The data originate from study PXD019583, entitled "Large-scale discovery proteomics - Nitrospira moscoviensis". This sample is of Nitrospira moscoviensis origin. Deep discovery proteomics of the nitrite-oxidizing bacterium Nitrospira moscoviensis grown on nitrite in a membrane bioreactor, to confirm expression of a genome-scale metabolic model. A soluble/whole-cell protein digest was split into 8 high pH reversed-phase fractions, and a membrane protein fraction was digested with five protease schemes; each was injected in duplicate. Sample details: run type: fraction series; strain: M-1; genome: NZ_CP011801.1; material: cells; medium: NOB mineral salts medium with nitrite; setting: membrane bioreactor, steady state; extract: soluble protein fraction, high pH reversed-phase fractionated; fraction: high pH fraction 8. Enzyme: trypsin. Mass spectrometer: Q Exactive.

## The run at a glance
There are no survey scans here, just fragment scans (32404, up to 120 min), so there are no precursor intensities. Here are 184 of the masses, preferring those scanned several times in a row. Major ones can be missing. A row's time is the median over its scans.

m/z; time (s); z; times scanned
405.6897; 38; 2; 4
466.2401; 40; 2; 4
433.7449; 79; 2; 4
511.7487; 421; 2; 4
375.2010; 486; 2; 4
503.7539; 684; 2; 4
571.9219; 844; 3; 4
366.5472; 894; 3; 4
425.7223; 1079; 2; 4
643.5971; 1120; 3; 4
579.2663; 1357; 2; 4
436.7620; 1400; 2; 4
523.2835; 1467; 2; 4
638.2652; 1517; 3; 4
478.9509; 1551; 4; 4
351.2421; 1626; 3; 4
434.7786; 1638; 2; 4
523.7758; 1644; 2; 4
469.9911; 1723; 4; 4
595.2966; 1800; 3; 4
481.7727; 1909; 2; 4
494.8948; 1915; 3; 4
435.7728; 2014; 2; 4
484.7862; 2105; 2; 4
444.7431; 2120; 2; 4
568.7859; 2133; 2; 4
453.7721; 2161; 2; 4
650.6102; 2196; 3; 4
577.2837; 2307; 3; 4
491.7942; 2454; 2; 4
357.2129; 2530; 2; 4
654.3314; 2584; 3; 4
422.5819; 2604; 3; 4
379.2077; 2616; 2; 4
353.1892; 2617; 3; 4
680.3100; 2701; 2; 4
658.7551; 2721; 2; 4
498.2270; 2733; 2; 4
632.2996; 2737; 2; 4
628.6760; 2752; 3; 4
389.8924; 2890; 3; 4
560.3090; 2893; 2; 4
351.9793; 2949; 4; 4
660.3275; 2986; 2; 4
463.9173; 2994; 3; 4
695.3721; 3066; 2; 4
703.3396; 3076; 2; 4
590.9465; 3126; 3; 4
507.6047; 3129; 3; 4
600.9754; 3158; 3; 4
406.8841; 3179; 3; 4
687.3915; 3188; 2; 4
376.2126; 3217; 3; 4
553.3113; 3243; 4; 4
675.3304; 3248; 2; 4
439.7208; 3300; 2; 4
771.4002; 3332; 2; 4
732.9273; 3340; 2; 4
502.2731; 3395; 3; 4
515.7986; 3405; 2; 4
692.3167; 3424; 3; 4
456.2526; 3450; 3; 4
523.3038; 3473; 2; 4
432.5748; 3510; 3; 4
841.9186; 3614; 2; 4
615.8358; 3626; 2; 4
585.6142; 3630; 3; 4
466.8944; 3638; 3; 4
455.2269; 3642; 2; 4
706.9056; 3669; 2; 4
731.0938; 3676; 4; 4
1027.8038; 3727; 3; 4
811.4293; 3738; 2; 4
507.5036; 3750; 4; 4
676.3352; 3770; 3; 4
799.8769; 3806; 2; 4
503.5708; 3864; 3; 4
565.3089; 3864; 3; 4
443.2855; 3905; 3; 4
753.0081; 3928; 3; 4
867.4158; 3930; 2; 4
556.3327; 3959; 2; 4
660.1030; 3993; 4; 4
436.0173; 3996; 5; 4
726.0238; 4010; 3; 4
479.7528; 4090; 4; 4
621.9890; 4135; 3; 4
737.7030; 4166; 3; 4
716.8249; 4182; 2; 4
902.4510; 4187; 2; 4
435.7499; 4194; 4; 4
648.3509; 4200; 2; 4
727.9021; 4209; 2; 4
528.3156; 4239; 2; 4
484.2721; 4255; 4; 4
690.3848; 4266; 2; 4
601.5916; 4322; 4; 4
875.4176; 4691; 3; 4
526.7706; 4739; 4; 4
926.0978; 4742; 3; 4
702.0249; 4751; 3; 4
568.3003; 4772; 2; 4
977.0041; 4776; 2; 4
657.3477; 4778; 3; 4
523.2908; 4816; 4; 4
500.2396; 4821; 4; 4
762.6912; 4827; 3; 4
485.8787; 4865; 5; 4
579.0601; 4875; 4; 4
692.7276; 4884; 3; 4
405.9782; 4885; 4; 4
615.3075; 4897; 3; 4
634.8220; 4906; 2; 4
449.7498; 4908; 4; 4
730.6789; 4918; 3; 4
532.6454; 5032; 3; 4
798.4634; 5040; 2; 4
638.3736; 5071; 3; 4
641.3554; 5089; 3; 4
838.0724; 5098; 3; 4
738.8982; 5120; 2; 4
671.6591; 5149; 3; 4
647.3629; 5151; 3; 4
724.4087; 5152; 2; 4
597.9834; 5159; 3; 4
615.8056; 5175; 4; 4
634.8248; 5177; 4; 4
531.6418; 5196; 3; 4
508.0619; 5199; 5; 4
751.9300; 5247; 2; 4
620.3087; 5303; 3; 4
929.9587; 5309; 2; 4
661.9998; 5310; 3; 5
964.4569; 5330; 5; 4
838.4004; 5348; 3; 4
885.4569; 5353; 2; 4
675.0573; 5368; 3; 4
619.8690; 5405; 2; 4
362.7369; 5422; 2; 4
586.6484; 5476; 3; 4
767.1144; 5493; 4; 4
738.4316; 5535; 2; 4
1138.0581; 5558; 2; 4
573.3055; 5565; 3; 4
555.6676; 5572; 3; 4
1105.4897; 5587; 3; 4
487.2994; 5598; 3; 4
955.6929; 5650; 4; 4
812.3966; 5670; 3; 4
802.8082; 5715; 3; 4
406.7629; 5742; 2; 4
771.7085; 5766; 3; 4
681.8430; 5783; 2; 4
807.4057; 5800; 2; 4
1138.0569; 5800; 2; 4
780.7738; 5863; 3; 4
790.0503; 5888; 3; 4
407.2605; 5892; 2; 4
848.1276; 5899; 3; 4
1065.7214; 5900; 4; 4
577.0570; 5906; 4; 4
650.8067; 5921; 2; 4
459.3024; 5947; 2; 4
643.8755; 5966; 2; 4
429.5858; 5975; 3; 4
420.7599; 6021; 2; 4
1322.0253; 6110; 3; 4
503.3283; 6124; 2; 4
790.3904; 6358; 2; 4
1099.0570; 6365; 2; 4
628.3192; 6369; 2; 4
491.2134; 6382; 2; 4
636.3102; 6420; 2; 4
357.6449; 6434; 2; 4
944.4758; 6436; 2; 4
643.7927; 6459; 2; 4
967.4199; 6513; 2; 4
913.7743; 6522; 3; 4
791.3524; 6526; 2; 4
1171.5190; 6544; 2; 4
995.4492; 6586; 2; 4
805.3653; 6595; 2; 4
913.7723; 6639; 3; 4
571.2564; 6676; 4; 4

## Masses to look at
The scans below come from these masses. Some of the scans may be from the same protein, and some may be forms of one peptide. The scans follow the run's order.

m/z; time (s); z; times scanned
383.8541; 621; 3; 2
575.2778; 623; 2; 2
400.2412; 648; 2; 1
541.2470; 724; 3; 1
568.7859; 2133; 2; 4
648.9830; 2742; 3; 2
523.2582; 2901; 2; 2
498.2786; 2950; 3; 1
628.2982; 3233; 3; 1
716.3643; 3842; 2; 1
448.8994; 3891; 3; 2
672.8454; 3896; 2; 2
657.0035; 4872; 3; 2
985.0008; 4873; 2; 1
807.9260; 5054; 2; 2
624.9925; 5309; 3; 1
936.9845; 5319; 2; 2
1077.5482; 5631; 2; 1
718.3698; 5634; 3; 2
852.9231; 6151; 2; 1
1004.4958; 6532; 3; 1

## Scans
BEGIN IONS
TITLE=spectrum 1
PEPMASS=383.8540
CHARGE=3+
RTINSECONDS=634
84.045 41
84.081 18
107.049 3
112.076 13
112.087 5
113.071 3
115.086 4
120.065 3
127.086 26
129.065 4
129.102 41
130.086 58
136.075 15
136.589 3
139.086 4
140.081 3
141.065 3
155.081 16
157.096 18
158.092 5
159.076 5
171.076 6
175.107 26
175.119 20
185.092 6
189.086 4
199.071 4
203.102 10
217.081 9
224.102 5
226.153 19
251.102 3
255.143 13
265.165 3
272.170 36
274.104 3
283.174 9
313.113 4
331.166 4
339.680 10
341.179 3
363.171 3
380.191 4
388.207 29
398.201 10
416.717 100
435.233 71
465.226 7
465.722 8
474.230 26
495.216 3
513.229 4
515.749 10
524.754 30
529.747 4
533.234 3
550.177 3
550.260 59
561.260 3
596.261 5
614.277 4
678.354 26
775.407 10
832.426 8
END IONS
Matches: {"TTDGPKDYPR": 0.99}
Protein: Cytochrome ubiquinol oxidase subunit I (NITMOv2_3643, A0A0K2GGF2)
Peak annotations: 175.119 y1, 272.170 y2, 136.589 y2++, 435.233 y3, 550.260 y4, 678.354 y5, 339.680 y5++, 775.407 y6, 388.207 y6++, 832.426 y7, 416.717 y7++, 474.230 y8++, 524.754 y9++, 203.102 b2, 158.092 y1-NH3, 255.143 y2-NH3, 533.234 y4-NH3, 331.166 y5-NH3++, 465.226 y8-H2O++, 465.722 y8-NH3++, 515.749 y9-H2O++, 185.092 b2-H2O, 175.107 a2, 127.086 internal-GP-CO, 155.081 internal-GP, 189.086 internal-TD-CO, 199.071 internal-TD-H2O, 217.081 internal-TD, 226.153 internal-PK, 274.104 internal-TDG, 283.174 internal-GPK, 341.179 internal-PKD, 398.201 internal-DGPK, 84.081 imm. K-NH3, 112.087 imm. R-NH3, 136.075 imm. Y

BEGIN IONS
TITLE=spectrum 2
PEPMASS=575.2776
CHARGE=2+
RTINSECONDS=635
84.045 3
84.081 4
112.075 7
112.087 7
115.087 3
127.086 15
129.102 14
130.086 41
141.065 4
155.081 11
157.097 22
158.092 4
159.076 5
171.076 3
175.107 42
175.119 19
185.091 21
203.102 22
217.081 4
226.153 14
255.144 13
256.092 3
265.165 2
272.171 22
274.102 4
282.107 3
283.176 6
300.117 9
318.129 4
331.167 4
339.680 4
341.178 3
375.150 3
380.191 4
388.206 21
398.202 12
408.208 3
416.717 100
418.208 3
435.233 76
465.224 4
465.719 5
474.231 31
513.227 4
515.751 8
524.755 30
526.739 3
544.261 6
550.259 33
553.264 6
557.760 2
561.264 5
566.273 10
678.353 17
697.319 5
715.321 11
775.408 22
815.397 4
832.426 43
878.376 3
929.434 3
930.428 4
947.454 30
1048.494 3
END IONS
Same neutral mass as scan 1, in a different charge state and at about the same time. Shared peaks include scan 1's y5, y5++, y6, y6++, y7, y7++, y8++ and y9++.
Matches: {"TTDGPKDYPR": 0.99}
Protein: Cytochrome ubiquinol oxidase subunit I (NITMOv2_3643, A0A0K2GGF2)
Peak annotations: 175.119 y1, 272.171 y2, 435.233 y3, 550.259 y4, 678.353 y5, 339.680 y5++, 775.408 y6, 388.206 y6++, 832.426 y7, 416.717 y7++, 947.454 y8, 474.231 y8++, 1048.494 y9, 524.755 y9++, 203.102 b2, 318.129 b3, 375.150 b4, 715.321 b7, 878.376 b8, 158.092 y1-NH3, 255.144 y2-NH3, 418.208 y3-NH3, 331.167 y5-NH3++, 815.397 y7-NH3, 408.208 y7-NH3++, 930.428 y8-NH3, 465.224 y8-H2O++, 465.719 y8-NH3++, 515.751 y9-H2O++, 185.091 b2-H2O, 300.117 b3-H2O, 175.107 a2, 566.273 precursor-H2O++, 127.086 internal-GP-CO, 155.081 internal-GP, 217.081 internal-TD, 226.153 internal-PK, 256.092 internal-TDG-H2O, 274.102 internal-TDG, 283.176 internal-GPK, 341.178 internal-PKD, 398.202 internal-DGPK, 84.081 imm. K-NH3, 112.087 imm. R-NH3

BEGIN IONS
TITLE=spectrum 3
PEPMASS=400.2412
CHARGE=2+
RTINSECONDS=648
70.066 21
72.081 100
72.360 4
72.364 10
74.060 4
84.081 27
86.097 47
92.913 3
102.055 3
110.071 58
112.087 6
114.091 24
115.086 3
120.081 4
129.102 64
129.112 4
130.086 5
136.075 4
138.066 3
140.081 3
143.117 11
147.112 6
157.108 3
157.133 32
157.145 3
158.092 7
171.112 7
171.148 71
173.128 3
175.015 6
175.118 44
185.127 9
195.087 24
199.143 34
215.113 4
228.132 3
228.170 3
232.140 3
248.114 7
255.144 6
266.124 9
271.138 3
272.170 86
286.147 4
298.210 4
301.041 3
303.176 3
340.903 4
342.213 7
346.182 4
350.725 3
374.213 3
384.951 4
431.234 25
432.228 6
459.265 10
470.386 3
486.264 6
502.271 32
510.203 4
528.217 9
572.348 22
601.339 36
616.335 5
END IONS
Matches: {"VVVAGAAGR": 0.99}
Protein: 4-hydroxy-tetrahydrodipicolinate reductase (dapB, A0A0K2G7A9)
Peak annotations: 175.118 y1, 232.140 y2, 303.176 y3, 374.213 y4, 431.234 y5, 502.271 y6, 601.339 y7, 199.143 b2, 298.210 b3, 157.108 y1-H2O, 158.092 y1-NH3, 215.113 y2-NH3, 286.147 y3-NH3, 171.148 a2, 228.132 internal-VAG, 271.138 internal-AGAA, 72.081 imm. V, 112.087 imm. R-NH3, 129.112 imm. R

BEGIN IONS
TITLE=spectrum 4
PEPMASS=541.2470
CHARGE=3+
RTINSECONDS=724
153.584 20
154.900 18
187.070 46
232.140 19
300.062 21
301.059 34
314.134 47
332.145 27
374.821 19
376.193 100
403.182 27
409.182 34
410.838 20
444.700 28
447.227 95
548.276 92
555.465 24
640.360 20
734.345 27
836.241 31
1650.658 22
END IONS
Matches: {"GHHALGEDAGETAGSGR": 0.99}
Protein: 4-hydroxy-tetrahydrodipicolinate reductase (dapB, A0A0K2G7A9)
Peak annotations: 232.140 y2, 376.193 y4, 447.227 y5, 548.276 y6, 734.345 y8, 332.145 b3, 403.182 b4, 409.182 b8++, 444.700 b9++, 314.134 b3-H2O, 187.070 internal-GE

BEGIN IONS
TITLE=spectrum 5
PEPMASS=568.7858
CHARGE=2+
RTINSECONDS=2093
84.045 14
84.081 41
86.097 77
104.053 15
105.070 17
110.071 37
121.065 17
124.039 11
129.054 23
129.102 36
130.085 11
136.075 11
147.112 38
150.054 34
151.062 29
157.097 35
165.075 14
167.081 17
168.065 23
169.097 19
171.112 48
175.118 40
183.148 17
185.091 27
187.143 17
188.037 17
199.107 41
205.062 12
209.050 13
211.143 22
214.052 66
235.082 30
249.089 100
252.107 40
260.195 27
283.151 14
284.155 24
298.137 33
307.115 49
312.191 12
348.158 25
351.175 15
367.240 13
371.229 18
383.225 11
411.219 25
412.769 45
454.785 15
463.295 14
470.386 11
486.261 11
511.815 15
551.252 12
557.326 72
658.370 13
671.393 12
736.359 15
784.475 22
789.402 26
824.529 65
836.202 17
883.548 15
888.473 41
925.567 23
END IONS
Matches: {"TM(+15.99)VMTPAELK": 0.99}
Protein: Cytochrome ubiquinol oxidase subunit I (NITMOv2_3643, A0A0K2GGF2)
Peak annotations: 147.112 y1, 260.195 y2, 557.326 y5, 658.370 y6, 789.402 y7, 888.473 y8, 249.089 b2, 348.158 b3, 129.102 y1-H2O, 130.085 y1-NH3, 371.229 y3-H2O, 185.091 b2-CH4SO, 298.137 internal-PAE, 411.219 internal-PAEL, 84.045 imm. E-H2O, 84.081 imm. K-NH3, 86.097 imm. L/I, 104.053 imm. M

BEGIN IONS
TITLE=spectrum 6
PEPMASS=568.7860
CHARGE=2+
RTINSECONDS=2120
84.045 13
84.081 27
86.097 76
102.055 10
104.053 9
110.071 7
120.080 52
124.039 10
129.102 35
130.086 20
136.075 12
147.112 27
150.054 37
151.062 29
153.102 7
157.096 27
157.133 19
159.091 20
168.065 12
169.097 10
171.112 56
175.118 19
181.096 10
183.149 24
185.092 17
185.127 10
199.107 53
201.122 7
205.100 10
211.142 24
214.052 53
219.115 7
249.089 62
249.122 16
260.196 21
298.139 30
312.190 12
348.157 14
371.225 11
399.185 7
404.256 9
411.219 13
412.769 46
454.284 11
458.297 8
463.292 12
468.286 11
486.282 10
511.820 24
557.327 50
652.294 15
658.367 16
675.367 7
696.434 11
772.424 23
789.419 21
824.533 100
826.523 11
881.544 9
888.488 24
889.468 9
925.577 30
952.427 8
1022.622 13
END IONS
Same precursor as scan 5 and at about the same time. The peaks in common include that scan's b2, b3, y1, y2, y5, y6, y7 and y8.
Matches: {"TM(+15.99)VMTPAELK": 0.99}
Protein: Cytochrome ubiquinol oxidase subunit I (NITMOv2_3643, A0A0K2GGF2)
Peak annotations: 147.112 y1, 260.196 y2, 557.327 y5, 658.367 y6, 789.419 y7, 888.488 y8, 249.089 b2, 348.157 b3, 129.102 y1-H2O, 130.086 y1-NH3, 371.225 y3-H2O, 185.092 b2-CH4SO, 298.139 internal-PAE, 399.185 internal-TPAE, 411.219 internal-PAEL, 84.045 imm. E-H2O, 84.081 imm. K-NH3, 86.097 imm. L/I, 102.055 imm. E, 104.053 imm. M

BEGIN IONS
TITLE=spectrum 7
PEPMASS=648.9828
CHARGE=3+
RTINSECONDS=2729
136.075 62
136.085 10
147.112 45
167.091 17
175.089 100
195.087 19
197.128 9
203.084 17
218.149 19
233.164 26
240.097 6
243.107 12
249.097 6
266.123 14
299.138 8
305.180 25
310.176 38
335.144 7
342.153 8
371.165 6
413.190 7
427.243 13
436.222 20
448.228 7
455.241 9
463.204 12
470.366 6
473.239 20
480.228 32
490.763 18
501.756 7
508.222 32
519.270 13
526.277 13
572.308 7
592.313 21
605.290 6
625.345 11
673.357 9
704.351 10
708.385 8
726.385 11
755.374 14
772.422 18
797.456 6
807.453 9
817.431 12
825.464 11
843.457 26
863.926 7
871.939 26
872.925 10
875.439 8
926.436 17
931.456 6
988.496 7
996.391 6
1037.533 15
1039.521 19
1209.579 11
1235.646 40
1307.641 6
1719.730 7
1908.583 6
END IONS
Matches: {"AMGGQQHPVLGNYGVMSAK": 0.99}
Protein: Cytochrome ubiquinol oxidase subunit I (NITMOv2_3643, A0A0K2GGF2)
Peak annotations: 147.112 y1, 218.149 y2, 305.180 y3, 436.222 y4, 592.313 y6, 755.374 y7, 926.436 y9, 1039.521 y10, 1235.646 y12, 871.939 y17++, 203.084 b2, 175.089 a2, 197.128 internal-PV, 243.107 internal-GGQ, 266.123 internal-QH, 371.165 internal-GGQQ, 136.075 imm. Y
Probable second peptide in the scan: IFGHAVTVYYK/2 at m/z 649.35, with 310.176 y2, 455.241 b4, 473.239 y3, 526.277 b5, 572.308 y4, 625.345 b6, 673.357 y5, 772.422 y6, 825.464 b8, 843.457 y7, 1037.533 y9

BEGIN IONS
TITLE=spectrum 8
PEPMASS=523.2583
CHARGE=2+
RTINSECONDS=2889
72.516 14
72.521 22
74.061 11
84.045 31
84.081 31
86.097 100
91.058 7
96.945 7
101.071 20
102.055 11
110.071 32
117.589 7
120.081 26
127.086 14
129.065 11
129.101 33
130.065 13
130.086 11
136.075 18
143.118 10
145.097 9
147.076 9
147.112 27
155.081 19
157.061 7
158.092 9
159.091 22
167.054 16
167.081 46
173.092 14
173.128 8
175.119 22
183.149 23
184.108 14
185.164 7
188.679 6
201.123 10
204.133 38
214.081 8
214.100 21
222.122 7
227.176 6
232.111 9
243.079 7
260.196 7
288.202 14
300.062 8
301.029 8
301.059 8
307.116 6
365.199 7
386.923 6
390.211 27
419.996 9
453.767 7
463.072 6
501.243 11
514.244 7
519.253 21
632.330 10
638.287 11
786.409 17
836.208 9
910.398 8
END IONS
Matches: {"QMGPIEWGK": 0.99}
Protein: Cytochrome ubiquinol oxidase subunit I (NITMOv2_3643, A0A0K2GGF2)
Peak annotations: 147.112 y1, 204.133 y2, 390.211 y3, 519.253 y4, 365.199 y6++, 786.409 y7, 129.101 y1-H2O, 130.086 y1-NH3, 501.243 y4-H2O, 243.079 b2-NH3, 638.287 b6-H2O, 101.071 a1, 232.111 a2, 84.045 imm. E-H2O, 84.081 imm. K-NH3, 86.097 imm. L/I, 102.055 imm. E, 159.091 imm. W

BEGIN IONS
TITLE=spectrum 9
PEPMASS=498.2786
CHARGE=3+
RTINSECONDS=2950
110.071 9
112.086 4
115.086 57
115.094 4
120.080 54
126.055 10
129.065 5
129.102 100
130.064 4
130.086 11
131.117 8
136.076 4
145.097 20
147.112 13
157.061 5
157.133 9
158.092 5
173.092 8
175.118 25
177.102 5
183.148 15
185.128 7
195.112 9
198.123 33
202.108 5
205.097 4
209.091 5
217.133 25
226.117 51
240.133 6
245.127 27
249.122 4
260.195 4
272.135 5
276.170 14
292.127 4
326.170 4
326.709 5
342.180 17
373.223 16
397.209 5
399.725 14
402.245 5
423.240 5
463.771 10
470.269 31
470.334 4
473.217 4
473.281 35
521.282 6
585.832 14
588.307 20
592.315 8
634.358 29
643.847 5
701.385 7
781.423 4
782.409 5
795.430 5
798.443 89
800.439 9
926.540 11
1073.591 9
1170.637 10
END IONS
Matches: not identified

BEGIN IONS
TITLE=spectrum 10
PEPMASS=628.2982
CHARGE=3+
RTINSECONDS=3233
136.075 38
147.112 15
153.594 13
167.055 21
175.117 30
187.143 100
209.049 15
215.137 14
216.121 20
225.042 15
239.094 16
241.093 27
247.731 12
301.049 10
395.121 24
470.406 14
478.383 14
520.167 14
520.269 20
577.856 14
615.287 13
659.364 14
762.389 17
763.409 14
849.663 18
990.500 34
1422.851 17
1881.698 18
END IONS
Matches: {"TLGDDYDIEVIEAHHR": 0.85, "something else": 0.15}
Protein: 4-hydroxy-tetrahydrodipicolinate reductase (dapB, A0A0K2G7A9)
Peak annotations: 175.117 y1, 520.269 y4, 762.389 y6, 990.500 y8, 215.137 b2, 187.143 a2, 136.075 imm. Y

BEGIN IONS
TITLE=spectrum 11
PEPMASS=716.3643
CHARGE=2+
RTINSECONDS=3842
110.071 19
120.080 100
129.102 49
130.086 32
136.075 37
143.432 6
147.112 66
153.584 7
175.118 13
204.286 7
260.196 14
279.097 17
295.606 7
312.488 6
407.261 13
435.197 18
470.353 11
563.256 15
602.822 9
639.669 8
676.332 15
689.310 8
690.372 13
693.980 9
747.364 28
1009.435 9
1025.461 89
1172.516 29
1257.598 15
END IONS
Matches: {"RYDQLAYDFIK": 0.99}
Protein: Cytochrome ubiquinol oxidase subunit I (NITMOv2_3643, A0A0K2GGF2)
Peak annotations: 147.112 y1, 260.196 y2, 407.261 y3, 435.197 b3, 563.256 b4, 676.332 b5, 747.364 b6, 1025.461 b8, 1172.516 b9, 129.102 y1-H2O, 130.086 y1-NH3, 1257.598 y10-H2O, 279.097 internal-YD, 120.080 imm. F, 136.075 imm. Y

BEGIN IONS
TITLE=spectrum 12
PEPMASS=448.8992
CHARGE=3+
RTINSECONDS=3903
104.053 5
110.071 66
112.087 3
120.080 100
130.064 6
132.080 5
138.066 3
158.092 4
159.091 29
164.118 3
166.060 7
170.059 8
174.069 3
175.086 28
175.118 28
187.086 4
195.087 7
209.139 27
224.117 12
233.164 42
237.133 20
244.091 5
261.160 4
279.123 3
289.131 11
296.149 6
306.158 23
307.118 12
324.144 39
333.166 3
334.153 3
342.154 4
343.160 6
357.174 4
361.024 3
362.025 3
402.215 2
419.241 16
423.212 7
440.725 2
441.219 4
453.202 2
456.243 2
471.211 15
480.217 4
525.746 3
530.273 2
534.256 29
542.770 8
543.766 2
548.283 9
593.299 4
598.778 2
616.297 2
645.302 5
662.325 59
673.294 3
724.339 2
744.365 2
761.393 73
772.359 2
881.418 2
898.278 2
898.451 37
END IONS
Matches: {"LFWHVNEIMR": 0.99}
Protein: Cytochrome ubiquinol oxidase subunit I (NITMOv2_3643, A0A0K2GGF2)
Peak annotations: 175.118 y1, 306.158 y2, 419.241 y3, 548.283 y4, 662.325 y5, 761.393 y6, 898.451 y7, 542.770 y8++, 616.297 y9++, 261.160 b2, 158.092 y1-NH3, 289.131 y2-NH3, 402.215 y3-NH3, 530.273 y4-H2O, 645.302 y5-NH3, 744.365 y6-NH3, 881.418 y7-NH3, 440.725 y7-H2O++, 441.219 y7-NH3++, 534.256 y8-NH3++, 233.164 a2, 209.139 internal-HV-CO, 237.133 internal-HV, 244.091 internal-NE, 296.149 internal-WH-CO, 324.144 internal-WH, 334.153 internal-FW, 343.160 internal-VNE, 357.174 internal-NEI, 423.212 internal-WHV, 456.243 internal-VNEI, 471.211 internal-FWH, 480.217 internal-HVNE, 104.053 imm. M, 110.071 imm. H, 112.087 imm. R-NH3, 120.080 imm. F, 159.091 imm. W

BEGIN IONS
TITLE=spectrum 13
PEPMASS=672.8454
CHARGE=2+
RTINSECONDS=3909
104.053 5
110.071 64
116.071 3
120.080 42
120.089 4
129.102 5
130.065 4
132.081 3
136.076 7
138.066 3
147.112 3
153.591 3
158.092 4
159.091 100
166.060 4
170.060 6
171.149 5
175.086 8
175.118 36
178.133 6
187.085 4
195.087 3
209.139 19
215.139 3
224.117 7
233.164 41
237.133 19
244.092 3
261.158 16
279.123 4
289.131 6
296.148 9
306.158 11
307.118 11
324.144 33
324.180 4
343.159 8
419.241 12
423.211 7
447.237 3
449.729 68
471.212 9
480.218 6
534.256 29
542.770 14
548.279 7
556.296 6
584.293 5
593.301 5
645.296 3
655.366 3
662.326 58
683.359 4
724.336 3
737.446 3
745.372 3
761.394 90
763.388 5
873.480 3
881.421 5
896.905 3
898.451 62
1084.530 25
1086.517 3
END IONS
Same neutral mass as scan 12, in a different charge state and at about the same time. The peaks in common include that scan's y1, y2, y3, y4, y5, y6, y7 and y8++.
Matches: {"LFWHVNEIMR": 0.99}
Protein: Cytochrome ubiquinol oxidase subunit I (NITMOv2_3643, A0A0K2GGF2)
Peak annotations: 175.118 y1, 306.158 y2, 419.241 y3, 548.279 y4, 662.326 y5, 761.394 y6, 898.451 y7, 449.729 y7++, 1084.530 y8, 542.770 y8++, 261.158 b2, 447.237 b3, 584.293 b4, 683.359 b5, 158.092 y1-NH3, 289.131 y2-NH3, 645.296 y5-NH3, 881.421 y7-NH3, 534.256 y8-NH3++, 233.164 a2, 556.296 a4, 655.366 a5, 209.139 internal-HV-CO, 237.133 internal-HV, 244.092 internal-NE, 296.148 internal-WH-CO, 324.144 internal-WH, 343.159 internal-VNE, 423.211 internal-WHV, 471.212 internal-FWH, 480.218 internal-HVNE, 104.053 imm. M, 110.071 imm. H, 120.080 imm. F, 159.091 imm. W

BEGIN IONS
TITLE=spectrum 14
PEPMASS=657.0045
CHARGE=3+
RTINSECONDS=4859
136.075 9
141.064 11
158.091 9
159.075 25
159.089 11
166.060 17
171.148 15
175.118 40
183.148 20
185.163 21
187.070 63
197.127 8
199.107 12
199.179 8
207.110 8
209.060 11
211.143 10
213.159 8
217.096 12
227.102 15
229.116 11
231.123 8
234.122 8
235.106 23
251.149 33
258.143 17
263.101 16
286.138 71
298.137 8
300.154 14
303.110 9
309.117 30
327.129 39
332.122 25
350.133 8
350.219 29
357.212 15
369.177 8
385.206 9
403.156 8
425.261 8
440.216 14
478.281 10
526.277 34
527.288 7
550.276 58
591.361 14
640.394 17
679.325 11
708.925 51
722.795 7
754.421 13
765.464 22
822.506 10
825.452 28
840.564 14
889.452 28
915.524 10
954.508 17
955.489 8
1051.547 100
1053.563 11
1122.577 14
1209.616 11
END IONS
Matches: {"GEVVIDFSAPEASLEHLR": 0.99}
Protein: 4-hydroxy-tetrahydrodipicolinate reductase (dapB, A0A0K2G7A9)
Peak annotations: 175.118 y1, 425.261 y3, 754.421 y6, 825.452 y7, 1051.547 y9, 526.277 y9++, 1122.577 y10, 1209.616 y11, 187.070 b2, 286.138 b3, 385.206 b4, 158.091 y1-NH3, 159.075 a2, 258.143 a3, 357.212 a4, 298.137 internal-APE, 332.122 internal-DFS-H2O, 350.133 internal-DFS, 369.177 internal-APEA

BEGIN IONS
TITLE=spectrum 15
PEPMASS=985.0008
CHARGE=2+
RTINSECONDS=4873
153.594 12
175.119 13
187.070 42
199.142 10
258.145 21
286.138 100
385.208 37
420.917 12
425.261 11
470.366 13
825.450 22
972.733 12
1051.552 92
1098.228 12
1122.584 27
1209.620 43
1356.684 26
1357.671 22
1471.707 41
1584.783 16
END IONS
Same neutral mass as scan 14, at another charge and at about the same time. Shared peaks include that scan's b3, b4, y1, y3, y7, y9, y10 and y11.
Matches: {"GEVVIDFSAPEASLEHLR": 0.99}
Protein: 4-hydroxy-tetrahydrodipicolinate reductase (dapB, A0A0K2G7A9)
Peak annotations: 175.119 y1, 425.261 y3, 825.450 y7, 1051.552 y9, 1122.584 y10, 1209.620 y11, 1356.684 y12, 1471.707 y13, 1584.783 y14, 187.070 b2, 286.138 b3, 385.208 b4, 258.145 a3, 199.142 internal-VV

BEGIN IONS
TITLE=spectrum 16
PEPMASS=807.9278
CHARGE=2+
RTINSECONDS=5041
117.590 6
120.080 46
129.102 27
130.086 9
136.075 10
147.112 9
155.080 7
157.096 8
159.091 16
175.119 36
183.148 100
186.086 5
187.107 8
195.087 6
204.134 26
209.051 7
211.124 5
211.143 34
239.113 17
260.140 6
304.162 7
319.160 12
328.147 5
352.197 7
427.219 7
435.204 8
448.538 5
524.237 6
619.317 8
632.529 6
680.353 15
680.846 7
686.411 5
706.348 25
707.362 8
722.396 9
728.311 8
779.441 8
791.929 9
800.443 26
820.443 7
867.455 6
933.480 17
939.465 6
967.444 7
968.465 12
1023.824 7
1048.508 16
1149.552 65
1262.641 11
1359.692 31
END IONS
Matches: {"VGVPITDNLSALMER": 0.99}
Protein: 4-hydroxy-tetrahydrodipicolinate reductase (dapB, A0A0K2G7A9)
Peak annotations: 175.119 y1, 304.162 y2, 435.204 y3, 619.317 y5, 706.348 y6, 933.480 y8, 1048.508 y9, 1149.552 y10, 1262.641 y11, 1359.692 y12, 680.353 y12++, 157.096 b2, 129.102 a2, 427.219 internal-PITD

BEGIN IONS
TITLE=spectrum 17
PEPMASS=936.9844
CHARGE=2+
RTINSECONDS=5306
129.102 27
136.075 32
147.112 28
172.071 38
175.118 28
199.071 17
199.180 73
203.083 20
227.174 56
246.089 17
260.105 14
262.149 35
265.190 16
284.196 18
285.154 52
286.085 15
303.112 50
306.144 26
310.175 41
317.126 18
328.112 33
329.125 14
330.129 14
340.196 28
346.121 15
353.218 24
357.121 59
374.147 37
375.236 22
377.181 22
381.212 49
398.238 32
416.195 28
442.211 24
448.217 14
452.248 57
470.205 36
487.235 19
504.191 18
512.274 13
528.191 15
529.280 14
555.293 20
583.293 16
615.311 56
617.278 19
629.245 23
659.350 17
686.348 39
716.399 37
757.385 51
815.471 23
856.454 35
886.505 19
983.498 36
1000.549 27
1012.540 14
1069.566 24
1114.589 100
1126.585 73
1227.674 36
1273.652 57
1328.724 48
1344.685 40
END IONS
Matches: {"ILGNMAFGGGVVAAYAAYK": 0.99}
Protein: Cytochrome ubiquinol oxidase subunit I (NITMOv2_3643, A0A0K2GGF2)
Peak annotations: 147.112 y1, 310.175 y2, 381.212 y3, 452.248 y4, 615.311 y5, 686.348 y6, 757.385 y7, 856.454 y8, 1012.540 y10, 1069.566 y11, 1126.585 y12, 1273.652 y13, 1344.685 y14, 227.174 b2, 284.196 b3, 398.238 b4, 529.280 b5, 129.102 y1-H2O, 583.293 b6-NH3, 199.180 a2, 172.071 internal-GN, 203.083 internal-MA, 246.089 internal-NM, 285.154 internal-LGN, 303.112 internal-GNM, 306.144 internal-AAY, 317.126 internal-NMA, 374.147 internal-GNMA, 377.181 internal-AAYA, 416.195 internal-LGNM, 136.075 imm. Y

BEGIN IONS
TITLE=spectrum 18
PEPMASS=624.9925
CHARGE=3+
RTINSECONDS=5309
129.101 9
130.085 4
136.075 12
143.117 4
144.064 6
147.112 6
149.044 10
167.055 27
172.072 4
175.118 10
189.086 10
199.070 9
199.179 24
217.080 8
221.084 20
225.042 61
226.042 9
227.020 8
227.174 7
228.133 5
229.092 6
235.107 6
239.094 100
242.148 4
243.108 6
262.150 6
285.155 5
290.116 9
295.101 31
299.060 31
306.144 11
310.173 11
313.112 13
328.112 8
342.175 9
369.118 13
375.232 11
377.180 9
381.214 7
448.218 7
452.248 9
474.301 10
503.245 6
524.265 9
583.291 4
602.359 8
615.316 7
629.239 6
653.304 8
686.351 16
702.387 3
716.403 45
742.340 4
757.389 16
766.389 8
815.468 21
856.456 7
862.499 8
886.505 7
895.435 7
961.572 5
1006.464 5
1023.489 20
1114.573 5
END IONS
Same neutral mass as scan 17, in a different charge state and at about the same time. The peaks in common include that scan's y1, y2, y3, y4, y5, y6, y7 and y8.
Matches: {"ILGNMAFGGGVVAAYAAYK": 0.99}
Protein: Cytochrome ubiquinol oxidase subunit I (NITMOv2_3643, A0A0K2GGF2)
Peak annotations: 147.112 y1, 310.173 y2, 381.214 y3, 452.248 y4, 615.316 y5, 686.351 y6, 757.389 y7, 856.456 y8, 227.174 b2, 129.101 y1-H2O, 130.085 y1-NH3, 583.291 b6-NH3, 199.179 a2, 136.075 imm. Y
Probable second peptide in the scan: IIQELEAMFR/2 at m/z 625.33, with 175.118 y1, 524.265 y4, 653.304 y5, 766.389 y6, 895.435 y7, 1023.489 y8

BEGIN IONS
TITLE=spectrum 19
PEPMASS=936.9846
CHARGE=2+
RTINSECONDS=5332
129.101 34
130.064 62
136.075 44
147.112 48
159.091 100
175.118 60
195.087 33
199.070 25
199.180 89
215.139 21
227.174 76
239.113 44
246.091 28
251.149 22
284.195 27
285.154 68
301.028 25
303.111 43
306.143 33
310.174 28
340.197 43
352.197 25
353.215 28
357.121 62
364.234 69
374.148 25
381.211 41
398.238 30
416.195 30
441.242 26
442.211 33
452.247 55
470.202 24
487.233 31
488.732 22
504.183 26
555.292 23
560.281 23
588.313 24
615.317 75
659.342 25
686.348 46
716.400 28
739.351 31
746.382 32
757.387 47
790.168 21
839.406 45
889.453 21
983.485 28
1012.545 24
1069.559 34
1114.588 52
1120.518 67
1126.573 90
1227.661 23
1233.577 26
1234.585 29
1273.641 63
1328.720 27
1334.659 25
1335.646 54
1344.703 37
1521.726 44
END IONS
Same precursor as scan 17 and at about the same time. Shared peaks include that scan's y5, y6, y7, y10, y11, y12, y13 and y14.
Matches: {"ILGNMAFGGGVVAAYAAYK": 0.99}
Protein: Cytochrome ubiquinol oxidase subunit I (NITMOv2_3643, A0A0K2GGF2)
Peak annotations: 147.112 y1, 310.174 y2, 381.211 y3, 452.247 y4, 615.317 y5, 686.348 y6, 757.387 y7, 1012.545 y10, 1069.559 y11, 1126.573 y12, 1273.641 y13, 1344.703 y14, 227.174 b2, 284.195 b3, 398.238 b4, 129.101 y1-H2O, 199.180 a2, 285.154 internal-LGN, 303.111 internal-GNM, 306.143 internal-AAY, 374.148 internal-GNMA, 416.195 internal-LGNM, 136.075 imm. Y

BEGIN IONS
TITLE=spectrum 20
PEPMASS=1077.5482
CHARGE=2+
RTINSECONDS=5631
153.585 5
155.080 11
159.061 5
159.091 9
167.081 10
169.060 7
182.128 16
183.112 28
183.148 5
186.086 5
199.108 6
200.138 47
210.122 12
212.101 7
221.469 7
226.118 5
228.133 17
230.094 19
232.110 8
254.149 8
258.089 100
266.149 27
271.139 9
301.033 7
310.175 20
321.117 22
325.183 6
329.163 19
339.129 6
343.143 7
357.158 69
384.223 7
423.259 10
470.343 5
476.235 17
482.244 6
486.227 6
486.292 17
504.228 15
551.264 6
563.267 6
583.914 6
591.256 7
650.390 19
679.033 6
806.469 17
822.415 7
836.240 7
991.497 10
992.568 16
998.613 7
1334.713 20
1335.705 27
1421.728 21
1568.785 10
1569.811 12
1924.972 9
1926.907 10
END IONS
Matches: {"QVPC(+57.02)VFSPNMSVGVNLLYK isolated at M+2": 0.99}
Protein: 4-hydroxy-tetrahydrodipicolinate reductase (dapB, A0A0K2G7A9)
Peak annotations: 310.175 y2, 423.259 y3, 650.390 y5, 806.469 y7, 992.568 y9, 1334.713 y12, 1421.728 y13, 1568.785 y14, 1924.972 y17, 228.133 b2, 325.183 b3, 210.122 b2-H2O, 200.138 a2, 271.139 internal-GVN, 343.143 internal-PNM, 357.158 internal-VPC(+57.02), 384.223 internal-GVNL, 504.228 internal-PC(+57.02)VF, 591.256 internal-PC(+57.02)VFS, 1335.705 y12 iso1

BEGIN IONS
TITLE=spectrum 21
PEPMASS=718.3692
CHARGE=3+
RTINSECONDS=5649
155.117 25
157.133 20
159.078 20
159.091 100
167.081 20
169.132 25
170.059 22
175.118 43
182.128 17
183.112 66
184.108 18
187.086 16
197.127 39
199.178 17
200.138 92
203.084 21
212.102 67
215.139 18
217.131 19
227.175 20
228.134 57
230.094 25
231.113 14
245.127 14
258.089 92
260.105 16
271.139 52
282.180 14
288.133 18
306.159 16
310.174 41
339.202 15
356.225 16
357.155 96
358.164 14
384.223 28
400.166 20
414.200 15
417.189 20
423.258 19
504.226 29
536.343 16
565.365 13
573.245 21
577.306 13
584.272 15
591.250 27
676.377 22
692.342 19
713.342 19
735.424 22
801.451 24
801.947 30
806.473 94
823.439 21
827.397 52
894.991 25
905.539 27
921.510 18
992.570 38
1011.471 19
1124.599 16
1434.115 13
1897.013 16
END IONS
Matches: {"QVPC(+57.02)VFSPNMSVGVNLLYK isolated at M+1": 0.90}
Protein: 4-hydroxy-tetrahydrodipicolinate reductase (dapB, A0A0K2G7A9)
Peak annotations: 310.174 y2, 423.258 y3, 536.343 y4, 806.473 y7, 905.539 y8, 992.570 y9, 228.134 b2, 713.342 b6-H2O, 1011.471 b9-H2O, 200.138 a2, 271.139 internal-GVN, 357.155 internal-VPC(+57.02), 384.223 internal-GVNL, 504.226 internal-PC(+57.02)VF

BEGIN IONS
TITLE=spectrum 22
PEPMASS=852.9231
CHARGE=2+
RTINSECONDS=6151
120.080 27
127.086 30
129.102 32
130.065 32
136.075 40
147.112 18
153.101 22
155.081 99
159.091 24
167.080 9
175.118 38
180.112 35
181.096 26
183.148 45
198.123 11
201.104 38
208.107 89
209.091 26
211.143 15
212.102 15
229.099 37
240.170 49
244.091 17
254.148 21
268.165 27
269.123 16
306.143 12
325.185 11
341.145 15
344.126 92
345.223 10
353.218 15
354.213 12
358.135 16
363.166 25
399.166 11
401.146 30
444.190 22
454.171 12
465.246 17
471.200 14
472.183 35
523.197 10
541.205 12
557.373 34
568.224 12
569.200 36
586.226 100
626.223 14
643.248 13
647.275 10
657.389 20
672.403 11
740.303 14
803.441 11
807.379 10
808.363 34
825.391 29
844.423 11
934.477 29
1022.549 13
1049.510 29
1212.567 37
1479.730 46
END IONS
Matches: {"QPPGLYDMMDVLGLR": 0.99}
Protein: 4-hydroxy-tetrahydrodipicolinate reductase (dapB, A0A0K2G7A9)
Peak annotations: 175.118 y1, 345.223 y3, 557.373 y5, 672.403 y6, 803.441 y7, 934.477 y8, 1049.510 y9, 1212.567 y10, 1479.730 y13, 208.107 b2-H2O, 209.091 b2-NH3, 306.143 b3-NH3, 363.166 b4-NH3, 198.123 a2, 844.423 precursor-NH3++, 268.165 internal-PGL, 136.075 imm. Y

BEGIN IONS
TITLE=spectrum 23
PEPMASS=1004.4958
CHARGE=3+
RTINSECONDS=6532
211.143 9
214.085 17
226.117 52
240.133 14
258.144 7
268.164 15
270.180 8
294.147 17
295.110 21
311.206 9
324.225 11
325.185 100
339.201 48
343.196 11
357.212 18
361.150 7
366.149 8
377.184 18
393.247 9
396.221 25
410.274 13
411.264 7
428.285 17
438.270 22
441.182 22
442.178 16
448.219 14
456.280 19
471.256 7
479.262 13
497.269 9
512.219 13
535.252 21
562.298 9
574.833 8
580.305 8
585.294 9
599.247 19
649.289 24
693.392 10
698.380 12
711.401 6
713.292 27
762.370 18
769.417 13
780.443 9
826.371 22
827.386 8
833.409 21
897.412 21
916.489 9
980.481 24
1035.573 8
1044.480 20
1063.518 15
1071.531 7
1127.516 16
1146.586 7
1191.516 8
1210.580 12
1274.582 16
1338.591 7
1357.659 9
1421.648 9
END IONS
Matches: {"VGLSVPQVATTLSC(+57.02)LFFM(+15.99)FALNSAMM(+31.99)K": 0.20, "VGLSVPQVATTLSC(+57.02)LFFM(+15.99)FALNSAM(+31.99)MK": 0.20, "something else": 0.60}
Protein: Cytochrome ubiquinol oxidase subunit I (NITMOv2_3643, A0A0K2GGF2), if the peptide is right
Peak annotations, taking the likeliest candidate: 441.182 y3, 512.219 y4, 599.247 y5, 713.292 y6, 826.371 y7, 897.412 y8, 1044.480 y9, 1191.516 y10, 1338.591 y11, 270.180 b3, 357.212 b4, 456.280 b5, 1127.516 y10-CH4SO, 1274.582 y11-CH4SO, 1421.648 y12-CH4SO, 339.201 b4-H2O, 438.270 b5-H2O, 1035.573 b11-H2O, 428.285 a5, 240.133 internal-GLS-H2O, 258.144 internal-GLS, 325.185 internal-VPQ, 361.150 internal-LSC(+57.02), 366.149 internal-M(+15.99)FA, 396.221 internal-PQVA, 442.178 internal-FFM(+15.99), 497.269 internal-PQVAT

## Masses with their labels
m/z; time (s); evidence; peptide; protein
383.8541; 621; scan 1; TTDGPKDYPR; Cytochrome ubiquinol oxidase subunit I (A0A0K2GGF2)
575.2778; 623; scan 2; TTDGPKDYPR; Cytochrome ubiquinol oxidase subunit I (A0A0K2GGF2)
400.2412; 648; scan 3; VVVAGAAGR; dapB
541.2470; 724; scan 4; GHHALGEDAGETAGSGR; dapB
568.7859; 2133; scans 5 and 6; TM(+15.99)VMTPAELK; Cytochrome ubiquinol oxidase subunit I (A0A0K2GGF2)
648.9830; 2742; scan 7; AMGGQQHPVLGNYGVMSAK; Cytochrome ubiquinol oxidase subunit I (A0A0K2GGF2)
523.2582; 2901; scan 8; QMGPIEWGK; Cytochrome ubiquinol oxidase subunit I (A0A0K2GGF2)
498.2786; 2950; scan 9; unknown; -
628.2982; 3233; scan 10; TLGDDYDIEVIEAHHR; dapB
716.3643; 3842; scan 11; RYDQLAYDFIK; Cytochrome ubiquinol oxidase subunit I (A0A0K2GGF2)
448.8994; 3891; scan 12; LFWHVNEIMR; Cytochrome ubiquinol oxidase subunit I (A0A0K2GGF2)
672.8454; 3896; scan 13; LFWHVNEIMR; Cytochrome ubiquinol oxidase subunit I (A0A0K2GGF2)
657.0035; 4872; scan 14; GEVVIDFSAPEASLEHLR; dapB
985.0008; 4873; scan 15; GEVVIDFSAPEASLEHLR; dapB
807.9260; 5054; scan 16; VGVPITDNLSALMER; dapB
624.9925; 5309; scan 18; ILGNMAFGGGVVAAYAAYK; Cytochrome ubiquinol oxidase subunit I (A0A0K2GGF2)
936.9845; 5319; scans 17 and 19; ILGNMAFGGGVVAAYAAYK; Cytochrome ubiquinol oxidase subunit I (A0A0K2GGF2)
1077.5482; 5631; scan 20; QVPC(+57.02)VFSPNMSVGVNLLYK isolated at M+2; dapB
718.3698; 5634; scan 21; QVPC(+57.02)VFSPNMSVGVNLLYK isolated at M+1; dapB
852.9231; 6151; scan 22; QPPGLYDMMDVLGLR; dapB
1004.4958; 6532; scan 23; VGLSVPQVATTLSC(+57.02)LFFM(+15.99)FALNSAMM(+31.99)K (only a guess); Cytochrome ubiquinol oxidase subunit I (A0A0K2GGF2), if the peptide is right

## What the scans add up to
- Scans 1, 2, 5, 6, 7, 8, 11, 12, 13, 17, 18 and 19: 7 peptides of Cytochrome ubiquinol oxidase subunit I (NITMOv2_3643, A0A0K2GGF2). These scans cover residues 70-79, 127-137, 267-285, 401-429, 523-531 and 563-572 of its 634 residues. Scan 23 may belong here too.
- Scans 3, 4, 10, 14, 15, 16, 20, 21 and 22: 7 peptides of 4-hydroxy-tetrahydrodipicolinate reductase (dapB, A0A0K2G7A9). These scans cover residues 4-12, 37-86, 116-134, 142-157 and 253-267 of its 267 residues.